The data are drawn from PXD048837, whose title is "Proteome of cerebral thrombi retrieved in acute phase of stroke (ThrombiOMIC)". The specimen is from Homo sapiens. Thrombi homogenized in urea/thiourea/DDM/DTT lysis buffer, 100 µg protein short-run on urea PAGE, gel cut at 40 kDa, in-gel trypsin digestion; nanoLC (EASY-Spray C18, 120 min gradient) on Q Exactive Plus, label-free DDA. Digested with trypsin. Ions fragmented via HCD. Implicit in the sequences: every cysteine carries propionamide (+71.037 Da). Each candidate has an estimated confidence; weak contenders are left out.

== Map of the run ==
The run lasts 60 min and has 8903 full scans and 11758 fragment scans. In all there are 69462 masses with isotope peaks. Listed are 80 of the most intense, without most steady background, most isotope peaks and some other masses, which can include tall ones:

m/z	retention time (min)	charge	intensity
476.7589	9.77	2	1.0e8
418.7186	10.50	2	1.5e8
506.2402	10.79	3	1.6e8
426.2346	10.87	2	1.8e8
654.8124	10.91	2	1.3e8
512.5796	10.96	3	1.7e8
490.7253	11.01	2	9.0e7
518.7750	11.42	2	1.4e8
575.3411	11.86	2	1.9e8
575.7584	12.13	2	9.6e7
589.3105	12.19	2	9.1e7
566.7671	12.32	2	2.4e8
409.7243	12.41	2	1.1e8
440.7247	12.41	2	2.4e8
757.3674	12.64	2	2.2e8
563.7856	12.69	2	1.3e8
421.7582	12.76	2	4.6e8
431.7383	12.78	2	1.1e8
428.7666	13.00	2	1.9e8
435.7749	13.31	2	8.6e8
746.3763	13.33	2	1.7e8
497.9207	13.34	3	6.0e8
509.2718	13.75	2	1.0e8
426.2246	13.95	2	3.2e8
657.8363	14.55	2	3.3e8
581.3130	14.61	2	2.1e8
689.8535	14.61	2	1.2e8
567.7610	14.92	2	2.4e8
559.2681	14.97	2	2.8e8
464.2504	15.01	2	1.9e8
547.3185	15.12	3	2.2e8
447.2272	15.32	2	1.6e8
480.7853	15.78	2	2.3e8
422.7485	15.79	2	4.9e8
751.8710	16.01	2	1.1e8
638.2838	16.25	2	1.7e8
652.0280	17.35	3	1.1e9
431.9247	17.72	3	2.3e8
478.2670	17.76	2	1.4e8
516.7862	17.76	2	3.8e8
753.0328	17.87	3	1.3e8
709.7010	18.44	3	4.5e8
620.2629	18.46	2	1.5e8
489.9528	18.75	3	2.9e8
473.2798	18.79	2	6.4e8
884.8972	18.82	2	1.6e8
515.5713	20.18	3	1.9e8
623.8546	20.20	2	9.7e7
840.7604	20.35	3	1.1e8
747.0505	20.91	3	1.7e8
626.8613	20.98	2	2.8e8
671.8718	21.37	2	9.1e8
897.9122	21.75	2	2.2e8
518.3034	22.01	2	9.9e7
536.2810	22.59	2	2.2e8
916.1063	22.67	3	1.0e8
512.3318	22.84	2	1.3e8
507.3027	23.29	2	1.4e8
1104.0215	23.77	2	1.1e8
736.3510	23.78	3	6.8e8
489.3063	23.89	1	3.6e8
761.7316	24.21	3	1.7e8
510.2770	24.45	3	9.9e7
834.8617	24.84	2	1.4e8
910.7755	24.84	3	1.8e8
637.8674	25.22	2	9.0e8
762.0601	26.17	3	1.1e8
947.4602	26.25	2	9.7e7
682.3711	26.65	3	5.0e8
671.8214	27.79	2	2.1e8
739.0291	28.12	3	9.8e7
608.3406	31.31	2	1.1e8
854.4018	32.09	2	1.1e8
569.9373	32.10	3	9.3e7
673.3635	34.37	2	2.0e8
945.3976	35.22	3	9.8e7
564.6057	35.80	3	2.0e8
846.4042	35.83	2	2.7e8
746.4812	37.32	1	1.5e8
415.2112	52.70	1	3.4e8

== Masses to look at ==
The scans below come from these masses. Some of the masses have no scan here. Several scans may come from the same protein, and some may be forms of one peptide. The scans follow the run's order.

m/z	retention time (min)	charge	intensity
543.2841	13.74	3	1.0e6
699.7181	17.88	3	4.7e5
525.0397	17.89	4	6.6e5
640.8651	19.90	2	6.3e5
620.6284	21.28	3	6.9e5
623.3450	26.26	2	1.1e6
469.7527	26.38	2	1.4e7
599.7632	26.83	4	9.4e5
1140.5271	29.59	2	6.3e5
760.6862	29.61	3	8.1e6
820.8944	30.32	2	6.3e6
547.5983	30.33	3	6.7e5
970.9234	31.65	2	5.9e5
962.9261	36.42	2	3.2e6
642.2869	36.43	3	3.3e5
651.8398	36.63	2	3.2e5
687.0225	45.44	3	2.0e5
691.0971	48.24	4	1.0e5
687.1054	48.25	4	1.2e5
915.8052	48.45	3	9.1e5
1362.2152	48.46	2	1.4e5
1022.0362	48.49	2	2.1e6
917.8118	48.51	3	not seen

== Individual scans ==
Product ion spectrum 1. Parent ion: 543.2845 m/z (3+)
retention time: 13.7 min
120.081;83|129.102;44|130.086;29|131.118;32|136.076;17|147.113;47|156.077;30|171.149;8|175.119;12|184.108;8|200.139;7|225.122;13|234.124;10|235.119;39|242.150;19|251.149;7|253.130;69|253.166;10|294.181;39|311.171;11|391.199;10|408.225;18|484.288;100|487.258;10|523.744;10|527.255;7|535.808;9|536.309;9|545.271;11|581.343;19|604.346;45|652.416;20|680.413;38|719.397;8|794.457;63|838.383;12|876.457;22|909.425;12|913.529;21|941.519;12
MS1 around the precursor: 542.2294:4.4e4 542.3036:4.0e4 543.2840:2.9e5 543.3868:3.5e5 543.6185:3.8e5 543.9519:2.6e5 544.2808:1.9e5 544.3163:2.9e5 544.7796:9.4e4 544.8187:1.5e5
Fragment annotation:
* 156.077 = y1+
* 225.122 = b2-NH3+
* 235.119 = y2-H2O+
* 242.150 = b2+
* 253.130 = y2+
* 523.744 = y10++
* 838.383 = y8+
* 909.425 = y9+
Potential peptides: {"LQQVLHAGSGPCLPH": 0.90}

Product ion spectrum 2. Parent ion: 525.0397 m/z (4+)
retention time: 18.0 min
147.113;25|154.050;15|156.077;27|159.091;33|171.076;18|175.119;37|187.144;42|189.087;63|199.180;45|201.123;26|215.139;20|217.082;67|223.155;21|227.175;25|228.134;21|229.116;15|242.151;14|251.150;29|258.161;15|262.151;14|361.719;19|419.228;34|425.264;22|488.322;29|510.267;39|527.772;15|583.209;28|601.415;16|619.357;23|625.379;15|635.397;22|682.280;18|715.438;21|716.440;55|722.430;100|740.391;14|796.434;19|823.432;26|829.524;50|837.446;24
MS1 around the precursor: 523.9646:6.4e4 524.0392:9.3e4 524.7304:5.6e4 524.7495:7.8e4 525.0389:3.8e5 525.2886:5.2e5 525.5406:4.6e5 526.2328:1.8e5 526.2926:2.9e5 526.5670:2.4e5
Compared with scan 1, this peptide measures about 469.30 Da heavier. Shared peaks include that scan's b2+. Shifted by that mass: that scan's y1+ to 625.379 (y5+ here), y2+ to 722.430 (y6+ here).
Fragment annotation:
* 175.119 = y1+
* 242.151 = b2+
* 262.151 = y2+
* 361.719 = y6++
* 488.322 = y4+
* 625.379 = y5+
* 722.430 = y6+
Potential peptides: {"LQQVLHAGSGPCLPHLLSR": 0.90}

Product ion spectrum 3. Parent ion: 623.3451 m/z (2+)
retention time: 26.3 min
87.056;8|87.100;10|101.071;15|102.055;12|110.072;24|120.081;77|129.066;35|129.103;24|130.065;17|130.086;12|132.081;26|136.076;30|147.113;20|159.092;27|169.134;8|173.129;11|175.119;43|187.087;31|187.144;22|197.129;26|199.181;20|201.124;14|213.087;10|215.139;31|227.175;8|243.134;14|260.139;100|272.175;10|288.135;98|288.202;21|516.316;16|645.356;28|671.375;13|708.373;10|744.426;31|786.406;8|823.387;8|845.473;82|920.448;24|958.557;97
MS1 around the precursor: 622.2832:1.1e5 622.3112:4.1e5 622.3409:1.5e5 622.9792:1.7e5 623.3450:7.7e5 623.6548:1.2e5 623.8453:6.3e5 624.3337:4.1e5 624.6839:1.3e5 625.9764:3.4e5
Fragment annotation:
* 87.056 = imm. N
* 159.092 = imm. W
* 175.119 = y1+
* 260.139 = a2+
* 288.135 = b2+
* 288.202 = y2+
* 845.473 = y6+
* 958.557 = y7+
Potential peptides: {"TWLRTNWLR": 0.90}

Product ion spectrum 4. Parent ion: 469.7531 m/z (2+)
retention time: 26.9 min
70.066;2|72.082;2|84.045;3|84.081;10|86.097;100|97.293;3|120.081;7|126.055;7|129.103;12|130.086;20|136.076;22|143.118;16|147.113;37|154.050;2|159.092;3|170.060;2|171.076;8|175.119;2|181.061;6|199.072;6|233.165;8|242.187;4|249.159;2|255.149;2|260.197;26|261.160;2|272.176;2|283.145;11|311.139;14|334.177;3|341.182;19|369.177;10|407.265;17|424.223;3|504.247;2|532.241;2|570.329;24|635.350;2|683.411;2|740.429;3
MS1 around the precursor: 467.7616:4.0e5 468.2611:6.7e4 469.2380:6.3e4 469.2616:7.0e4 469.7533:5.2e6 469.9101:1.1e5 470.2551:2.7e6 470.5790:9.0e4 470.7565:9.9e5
Fragment annotation: none made
Potential peptides: unassigned

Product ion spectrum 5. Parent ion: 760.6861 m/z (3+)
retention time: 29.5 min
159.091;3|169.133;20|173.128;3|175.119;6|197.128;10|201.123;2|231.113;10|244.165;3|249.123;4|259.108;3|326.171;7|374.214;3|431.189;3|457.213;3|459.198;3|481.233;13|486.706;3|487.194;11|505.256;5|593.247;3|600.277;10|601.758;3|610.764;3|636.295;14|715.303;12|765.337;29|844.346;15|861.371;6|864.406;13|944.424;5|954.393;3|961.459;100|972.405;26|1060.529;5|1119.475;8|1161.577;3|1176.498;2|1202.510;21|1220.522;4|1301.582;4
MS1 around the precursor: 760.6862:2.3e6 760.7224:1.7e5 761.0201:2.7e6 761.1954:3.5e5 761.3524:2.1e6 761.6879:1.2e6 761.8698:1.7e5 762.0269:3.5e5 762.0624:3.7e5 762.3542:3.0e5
Fragment annotation:
* 169.133 = internal-VP-CO
* 173.128 = internal-TV-CO
* 175.119 = y1+
* 197.128 = internal-VP
* 201.123 = internal-TV
* 231.113 = internal-FT-H2O
* 249.123 = internal-FT
* 326.171 = internal-PVE
* 374.214 = y3+
* 457.213 = internal-PVEM
* 459.198 = a4+
* 481.233 = y8++
* 486.706 = b8++
* 487.194 = b4+
* 505.256 = y4+
* 600.277 = b5+
* 601.758 = b10-H2O++
* 610.764 = b10++
* 636.295 = y5+
* 715.303 = b6+
* 765.337 = y6+
* 844.346 = b7+
* 864.406 = y7+
* 944.424 = y8-NH3+
* 954.393 = b8-H2O+
* 961.459 = y8+
* 972.405 = b8+
* 1060.529 = y9+
* 1119.475 = b9+
* 1161.577 = y10+
* 1202.510 = b10-H2O+
* 1220.522 = b10+
* 1301.582 = b11-H2O+
Potential peptides: {"DSFHLDEQFTVPVEMMQAR": 0.99}

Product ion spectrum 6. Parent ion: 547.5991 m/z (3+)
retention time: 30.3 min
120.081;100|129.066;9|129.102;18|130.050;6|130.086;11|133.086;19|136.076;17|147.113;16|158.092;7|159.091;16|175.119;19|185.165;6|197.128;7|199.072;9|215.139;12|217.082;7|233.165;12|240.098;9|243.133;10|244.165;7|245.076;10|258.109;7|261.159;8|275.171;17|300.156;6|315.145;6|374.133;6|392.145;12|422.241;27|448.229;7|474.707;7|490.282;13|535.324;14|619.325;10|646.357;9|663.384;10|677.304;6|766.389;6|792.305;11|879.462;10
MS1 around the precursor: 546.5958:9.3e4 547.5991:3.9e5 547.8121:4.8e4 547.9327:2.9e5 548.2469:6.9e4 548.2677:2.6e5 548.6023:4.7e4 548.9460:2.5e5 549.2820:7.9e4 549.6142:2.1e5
Fragment annotation:
* 120.081 = imm. F
* 129.066 = internal-GA
* 129.102 = y1-H2O+
* 130.086 = y1-NH3+
* 147.113 = y1+
* 215.139 = internal-LE-CO
* 217.082 = a2+
* 233.165 = internal-FL-CO
* 240.098 = internal-EQ-H2O
* 243.133 = internal-LE
* 245.076 = b2+
* 258.109 = internal-EQ
* 261.159 = internal-FL
* 275.171 = y3+
* 374.133 = b3-H2O+
* 392.145 = b3+
* 422.241 = y4+
* 535.324 = y5+
* 646.357 = y6-NH3+
* 663.384 = y6+
* 879.462 = y8+
Potential peptides: {"EDFLEQSEQLFGAK": 0.99}

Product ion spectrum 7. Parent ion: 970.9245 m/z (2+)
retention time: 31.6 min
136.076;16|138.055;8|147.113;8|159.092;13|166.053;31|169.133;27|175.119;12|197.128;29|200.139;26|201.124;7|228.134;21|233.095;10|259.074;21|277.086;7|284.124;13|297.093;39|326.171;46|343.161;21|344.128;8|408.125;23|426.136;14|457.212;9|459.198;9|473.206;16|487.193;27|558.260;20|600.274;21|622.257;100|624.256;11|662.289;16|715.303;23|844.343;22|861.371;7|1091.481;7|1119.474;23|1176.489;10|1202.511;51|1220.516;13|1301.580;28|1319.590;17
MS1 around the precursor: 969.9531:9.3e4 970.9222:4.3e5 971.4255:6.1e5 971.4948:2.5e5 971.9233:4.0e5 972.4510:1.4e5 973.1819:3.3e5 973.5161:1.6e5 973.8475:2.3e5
Compared with scan 5, this peptide measures about 339.20 Da lighter. Recurring here: scan 5's b4+, b5+, b6+, b7+, b9+ and b10+. Moved by the same mass: that scan's y4+ to 166.053 (y1+ here), y5+ to 297.093 (y2+ here), y6+ to 426.136 (y3+ here), y8+ to 622.257 (y5+ here).
Fragment annotation:
* 166.053 = y1+
* 169.133 = internal-VP-CO
* 197.128 = internal-VP
* 201.124 = internal-TV
* 233.095 = y2-CH4SO+
* 297.093 = y2+
* 326.171 = internal-PVE
* 408.125 = y3-H2O+
* 426.136 = y3+
* 457.212 = internal-PVEM
* 459.198 = a4+
* 487.193 = b4+
* 558.260 = y5-CH4SO+
* 600.274 = b5+
* 622.257 = y5+
* 715.303 = b6+
* 844.343 = b7+
* 1091.481 = a9+
* 1119.474 = b9+
* 1202.511 = b10-H2O+
* 1220.516 = b10+
* 1301.580 = b11-H2O+
* 1319.590 = b11+
Potential peptides: {"DSFHLDEQFTVPVEMM[+15.9949]": 0.95}

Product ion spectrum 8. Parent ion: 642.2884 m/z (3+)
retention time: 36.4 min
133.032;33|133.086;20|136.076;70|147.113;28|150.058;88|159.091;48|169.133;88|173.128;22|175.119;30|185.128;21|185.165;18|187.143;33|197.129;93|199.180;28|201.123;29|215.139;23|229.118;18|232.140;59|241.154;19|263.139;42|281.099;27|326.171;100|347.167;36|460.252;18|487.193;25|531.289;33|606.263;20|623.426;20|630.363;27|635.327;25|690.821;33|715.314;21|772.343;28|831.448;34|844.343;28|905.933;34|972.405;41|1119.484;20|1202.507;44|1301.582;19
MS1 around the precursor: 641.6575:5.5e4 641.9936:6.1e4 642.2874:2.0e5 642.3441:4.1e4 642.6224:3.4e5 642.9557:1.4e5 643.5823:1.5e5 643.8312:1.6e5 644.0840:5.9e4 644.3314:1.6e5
Relative to scan 7, this peptide measures about 15.99 Da lighter. Recurring here: that scan's b4+, b7+ and b9+. Shifted by that mass: scan 7's y1+ to 150.058, y2+ to 281.099, y5+ to 606.263.
Fragment annotation:
* 150.058 = y1+
* 281.099 = y2+
* 326.171 = internal-PVE
* 487.193 = b4+
* 606.263 = y5+
* 844.343 = b7+
* 972.405 = b8+
* 1119.484 = b9+
* 1202.507 = b10-H2O+
* 1301.582 = b11-H2O+
Potential peptides: {"DSFHLDEQFTVPVEMM": 0.99}

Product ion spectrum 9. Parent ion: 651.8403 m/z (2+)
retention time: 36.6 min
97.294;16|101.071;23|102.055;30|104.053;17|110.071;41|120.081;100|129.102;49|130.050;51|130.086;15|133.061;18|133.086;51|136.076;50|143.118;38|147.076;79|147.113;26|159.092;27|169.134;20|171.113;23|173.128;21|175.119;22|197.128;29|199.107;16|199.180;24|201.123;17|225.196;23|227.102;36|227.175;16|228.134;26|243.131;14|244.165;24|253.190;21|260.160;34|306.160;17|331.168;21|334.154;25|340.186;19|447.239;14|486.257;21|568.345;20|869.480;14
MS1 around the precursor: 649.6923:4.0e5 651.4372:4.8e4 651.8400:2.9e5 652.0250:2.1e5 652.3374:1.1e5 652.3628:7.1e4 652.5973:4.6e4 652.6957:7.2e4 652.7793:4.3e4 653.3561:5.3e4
Fragment annotation:
* 101.071 = imm. Q
* 102.055 = imm. E
* 120.081 = imm. F
* 130.050 = y1-NH3+
* 147.076 = y1+
* 159.092 = imm. W
* 243.131 = y2-NH3+
* 260.160 = y2+
* 306.160 = a2+
* 334.154 = b2+
* 340.186 = internal-PEI
* 447.239 = b3+
* 486.257 = y4+
Potential peptides: {"WFLLEQPEIQ": 0.99}

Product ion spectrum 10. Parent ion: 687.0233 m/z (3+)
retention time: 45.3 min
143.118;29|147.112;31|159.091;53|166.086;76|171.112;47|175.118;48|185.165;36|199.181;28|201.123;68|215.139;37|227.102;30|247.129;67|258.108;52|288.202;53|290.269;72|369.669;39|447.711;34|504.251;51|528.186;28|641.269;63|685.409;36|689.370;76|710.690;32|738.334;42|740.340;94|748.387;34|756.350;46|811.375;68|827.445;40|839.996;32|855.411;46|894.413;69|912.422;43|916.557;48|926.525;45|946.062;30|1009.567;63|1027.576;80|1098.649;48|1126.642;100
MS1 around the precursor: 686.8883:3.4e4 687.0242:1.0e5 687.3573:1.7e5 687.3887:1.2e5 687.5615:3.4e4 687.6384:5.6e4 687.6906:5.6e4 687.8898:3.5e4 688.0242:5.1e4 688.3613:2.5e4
Fragment annotation:
* 166.086 = y1+
* 447.711 = b8-H2O++
* 504.251 = b9-H2O++
* 528.186 = b4+
* 641.269 = b5+
* 740.340 = b6+
* 811.375 = b7+
* 894.413 = b8-H2O+
* 912.422 = b8+
Potential peptides: {"HQM[+15.9949]DLVATLSQLGLQELF": 0.90}

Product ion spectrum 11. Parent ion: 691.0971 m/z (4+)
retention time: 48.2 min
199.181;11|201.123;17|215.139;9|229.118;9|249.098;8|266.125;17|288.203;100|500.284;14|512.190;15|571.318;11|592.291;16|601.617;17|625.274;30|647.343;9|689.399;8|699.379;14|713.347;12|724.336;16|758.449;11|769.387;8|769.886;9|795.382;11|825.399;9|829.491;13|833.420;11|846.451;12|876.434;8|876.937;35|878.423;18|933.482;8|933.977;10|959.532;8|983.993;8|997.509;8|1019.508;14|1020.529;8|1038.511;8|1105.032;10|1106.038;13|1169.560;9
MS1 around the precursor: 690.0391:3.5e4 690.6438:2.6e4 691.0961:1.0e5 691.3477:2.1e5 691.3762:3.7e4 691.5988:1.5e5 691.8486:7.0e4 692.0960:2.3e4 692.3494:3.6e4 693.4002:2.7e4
Fragment annotation:
* 201.123 = internal-LS
* 215.139 = internal-TL
* 229.118 = internal-DL
* 249.098 = b2-NH3+
* 266.125 = b2+
* 288.203 = y2+
* 500.284 = y4+
* 512.190 = b4+
* 571.318 = y5+
* 625.274 = b5+
* 699.379 = y6+
* 724.336 = b6+
* 769.387 = y13++
* 769.886 = y13++ M+1
* 795.382 = b7+
* 833.420 = y14++
* 846.451 = y7+
* 876.937 = y15++
* 878.423 = b8-H2O+
* 933.482 = y16++
* 933.977 = y16++ M+1
* 959.532 = y8+
* 983.993 = y17++
* 1019.508 = y18++
Potential peptides: {"HQMDLVATLSQLGLQELFQAPDLR with a calcium ion in place of two protons (+37.947 Da) (unlocalised)": 0.90}

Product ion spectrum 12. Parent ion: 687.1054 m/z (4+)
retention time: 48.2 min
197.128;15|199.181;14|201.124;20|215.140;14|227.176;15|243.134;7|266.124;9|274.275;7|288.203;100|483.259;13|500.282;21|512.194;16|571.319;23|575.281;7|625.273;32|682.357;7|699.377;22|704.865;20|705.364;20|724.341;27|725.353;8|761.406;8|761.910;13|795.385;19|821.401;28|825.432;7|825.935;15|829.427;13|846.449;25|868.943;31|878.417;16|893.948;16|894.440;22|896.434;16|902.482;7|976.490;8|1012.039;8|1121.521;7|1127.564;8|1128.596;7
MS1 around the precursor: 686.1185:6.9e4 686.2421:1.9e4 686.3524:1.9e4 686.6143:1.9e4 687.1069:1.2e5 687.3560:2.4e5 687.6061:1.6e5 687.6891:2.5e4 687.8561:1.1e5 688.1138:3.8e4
Against scan 11, the neutral mass is about 15.97 Da lighter. The peaks in common include scan 11's b5+, b6+, b7+, y2+, y4+, y5+, y6+ and y7+. Shifted by that mass, divided by the ion's charge: that scan's y13++ to 761.406, y14++ to 825.432, y15++ to 868.943.
Fragment annotation:
* 197.128 = internal-TL-H2O
* 201.124 = internal-LS
* 215.140 = internal-TL
* 266.124 = b2+
* 288.203 = y2+
* 483.259 = y4-NH3+
* 500.282 = y4+
* 512.194 = b4+
* 571.319 = y5+
* 625.273 = b5+
* 682.357 = y6-NH3+
* 699.377 = y6+
* 704.865 = y12++
* 705.364 = y12++ M+1
* 724.341 = b6+
* 761.406 = y13++
* 761.910 = y13++ M+1
* 795.385 = b7+
* 825.432 = y14++
* 825.935 = y14++ M+1
* 829.427 = y7-NH3+
* 846.449 = y7+
* 868.943 = y15++
* 878.417 = b8-H2O+
* 893.948 = b16++
* 896.434 = b8+
Potential peptides: {"HQMDLVATLSQLGLQELFQAPDLR, carrying a sodium ion in place of a proton (+21.982 Da) at an undetermined site": 0.90}

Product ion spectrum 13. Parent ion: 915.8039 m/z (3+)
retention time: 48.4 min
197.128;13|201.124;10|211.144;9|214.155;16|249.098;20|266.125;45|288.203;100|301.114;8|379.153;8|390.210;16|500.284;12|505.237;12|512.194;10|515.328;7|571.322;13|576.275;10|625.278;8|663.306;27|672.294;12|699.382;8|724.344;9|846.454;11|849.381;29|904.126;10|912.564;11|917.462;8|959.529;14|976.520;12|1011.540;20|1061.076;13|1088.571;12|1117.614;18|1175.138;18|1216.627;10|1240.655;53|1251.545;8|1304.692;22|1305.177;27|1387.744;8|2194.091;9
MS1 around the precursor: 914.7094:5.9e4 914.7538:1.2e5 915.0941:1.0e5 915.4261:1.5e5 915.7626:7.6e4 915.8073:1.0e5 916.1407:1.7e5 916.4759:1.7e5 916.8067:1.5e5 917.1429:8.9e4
Same neutral mass and time as scan 12, whose b4+, b5+, b6+, y2+, y4+, y5+, y6+ and y7+ recur. So this is probably the same peptide, although on its own this scan gives no match.
Fragment annotation: none made
Potential peptides: unidentified

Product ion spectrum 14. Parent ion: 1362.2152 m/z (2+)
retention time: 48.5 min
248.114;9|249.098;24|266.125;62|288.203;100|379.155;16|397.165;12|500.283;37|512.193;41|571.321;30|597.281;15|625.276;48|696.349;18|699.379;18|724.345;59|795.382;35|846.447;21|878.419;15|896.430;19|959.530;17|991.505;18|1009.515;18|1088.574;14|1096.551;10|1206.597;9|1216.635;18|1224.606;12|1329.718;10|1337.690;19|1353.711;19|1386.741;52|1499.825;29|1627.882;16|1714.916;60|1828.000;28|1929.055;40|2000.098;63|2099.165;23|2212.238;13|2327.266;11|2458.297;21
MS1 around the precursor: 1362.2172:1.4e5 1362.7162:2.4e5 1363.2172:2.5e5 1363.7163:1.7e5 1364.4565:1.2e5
Compared with scan 12, the neutral mass is about 21.98 Da lighter. The peaks in common include that scan's b6+, b7+, b8+, y2+, y4+, y5+, y6+ and y7+.
Fragment annotation:
* 248.114 = b2-H2O+
* 249.098 = b2-NH3+
* 266.125 = b2+
* 288.203 = y2+
* 379.155 = b3-H2O+
* 397.165 = b3+
* 500.283 = y4+
* 512.193 = b4+
* 571.321 = y5+
* 597.281 = a5+
* 625.276 = b5+
* 696.349 = a6+
* 699.379 = y6+
* 724.345 = b6+
* 795.382 = b7+
* 846.447 = y7+
* 878.419 = b8-H2O+
* 896.430 = b8+
* 959.530 = y8+
* 991.505 = b9-H2O+
* 1009.515 = b9+
* 1088.574 = y9+
* 1096.551 = b10+
* 1206.597 = b11-H2O+
* 1216.635 = y10+
* 1224.606 = b11+
* 1329.718 = y11+
* 1337.690 = b12+
* 1353.711 = p-NH3++
* 1386.741 = y12+
* 1499.825 = y13+
* 1627.882 = y14+
* 1714.916 = y15+
* 1828.000 = y16+
* 1929.055 = y17+
* 2000.098 = y18+
* 2099.165 = y19+
* 2212.238 = y20+
* 2327.266 = y21+
* 2458.297 = y22+
Potential peptides: {"HQMDLVATLSQLGLQELFQAPDLR": 0.99}

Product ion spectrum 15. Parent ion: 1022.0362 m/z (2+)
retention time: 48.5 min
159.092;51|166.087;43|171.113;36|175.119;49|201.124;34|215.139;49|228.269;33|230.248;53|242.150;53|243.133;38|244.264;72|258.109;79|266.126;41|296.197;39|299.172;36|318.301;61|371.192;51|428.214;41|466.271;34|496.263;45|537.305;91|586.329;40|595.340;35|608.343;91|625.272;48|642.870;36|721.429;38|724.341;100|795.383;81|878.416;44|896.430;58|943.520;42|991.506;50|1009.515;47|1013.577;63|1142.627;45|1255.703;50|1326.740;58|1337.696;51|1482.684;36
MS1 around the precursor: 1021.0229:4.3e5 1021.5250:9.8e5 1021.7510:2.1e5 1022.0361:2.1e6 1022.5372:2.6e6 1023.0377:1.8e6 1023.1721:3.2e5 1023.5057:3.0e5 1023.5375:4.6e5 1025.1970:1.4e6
Relative to scan 10, the neutral mass is about 15.99 Da lighter. Recurring here: that scan's y1+. Moved by the same mass: scan 10's b5+ to 625.272, b6+ to 724.341, b7+ to 795.383, b8+ to 896.430.
Fragment annotation:
* 166.087 = y1+
* 266.126 = b2+
* 299.172 = internal-QLG
* 371.192 = internal-LQE
* 428.214 = internal-GLQE
* 625.272 = b5+
* 724.341 = b6+
* 795.383 = b7+
* 878.416 = b8-H2O+
* 896.430 = b8+
* 991.506 = b9-H2O+
* 1009.515 = b9+
* 1337.696 = b12+
Potential peptides: {"HQMDLVATLSQLGLQELF": 0.90}

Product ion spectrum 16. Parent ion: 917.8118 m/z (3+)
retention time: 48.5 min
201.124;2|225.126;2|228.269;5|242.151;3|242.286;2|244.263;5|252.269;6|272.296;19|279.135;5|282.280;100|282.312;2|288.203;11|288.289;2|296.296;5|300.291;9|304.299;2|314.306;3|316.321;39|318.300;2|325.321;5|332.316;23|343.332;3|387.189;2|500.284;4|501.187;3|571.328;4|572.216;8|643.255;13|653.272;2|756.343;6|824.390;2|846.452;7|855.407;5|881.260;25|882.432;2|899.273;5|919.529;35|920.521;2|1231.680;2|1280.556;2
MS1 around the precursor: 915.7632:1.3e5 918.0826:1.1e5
Fragment annotation:
* 288.203 = y2+
* 500.284 = y4+
* 571.328 = y5+
* 653.272 = b5+
* 846.452 = y7+
Potential peptides: {"[+27.9949]-HQMDLVATLSQLGLQELFQAPDLR": 0.40, "something unlisted": 0.60}

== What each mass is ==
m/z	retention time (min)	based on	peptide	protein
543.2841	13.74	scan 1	LQQVLHAGSGPCLPH	SERPINF2
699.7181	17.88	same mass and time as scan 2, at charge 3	LQQVLHAGSGPCLPHLLSR	SERPINF2
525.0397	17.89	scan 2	LQQVLHAGSGPCLPHLLSR	SERPINF2
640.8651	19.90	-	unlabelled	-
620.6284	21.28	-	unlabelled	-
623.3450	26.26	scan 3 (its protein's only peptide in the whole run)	TWLRTNWLR	MIER1 (rests on one peptide)
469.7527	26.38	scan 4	unlabelled	-
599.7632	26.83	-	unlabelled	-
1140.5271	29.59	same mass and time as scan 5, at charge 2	DSFHLDEQFTVPVEMMQAR	SERPINF2
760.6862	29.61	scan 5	DSFHLDEQFTVPVEMMQAR	SERPINF2
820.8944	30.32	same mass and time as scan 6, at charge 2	EDFLEQSEQLFGAK	SERPINF2
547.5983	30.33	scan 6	EDFLEQSEQLFGAK	SERPINF2
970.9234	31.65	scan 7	DSFHLDEQFTVPVEMM[+15.9949]	SERPINF2
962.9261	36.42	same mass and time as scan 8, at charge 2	DSFHLDEQFTVPVEMM	SERPINF2
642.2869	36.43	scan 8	DSFHLDEQFTVPVEMM	SERPINF2
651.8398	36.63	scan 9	WFLLEQPEIQ	SERPINF2
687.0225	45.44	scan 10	HQM[+15.9949]DLVATLSQLGLQELF	SERPINF2
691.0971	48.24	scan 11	HQMDLVATLSQLGLQELFQAPDLR + a calcium ion in place of two protons (+37.947 Da) (site open)	SERPINF2
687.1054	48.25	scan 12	HQMDLVATLSQLGLQELFQAPDLR, carrying a sodium ion in place of a proton (+21.982 Da) at an undetermined site	SERPINF2
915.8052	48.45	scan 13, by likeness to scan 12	HQMDLVATLSQLGLQELFQAPDLR + a sodium ion in place of a proton (+21.982 Da) (site open)	SERPINF2
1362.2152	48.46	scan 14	HQMDLVATLSQLGLQELFQAPDLR	SERPINF2
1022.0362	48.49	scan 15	HQMDLVATLSQLGLQELF	SERPINF2
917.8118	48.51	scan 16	[+27.9949]-HQMDLVATLSQLGLQELFQAPDLR (only a guess)	SERPINF2, if the peptide is right

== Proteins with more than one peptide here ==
- Scans 1, 2, 5, 6, 7, 8, 9, 10, 11, 12, 14 and 15: 8 peptides of Alpha-2-antiplasmin (SERPINF2, P08697). These scans cover residues 132-150, 176-189, 253-271, 277-286 and 343-366 of its 491 residues. Scan 16 may belong here too.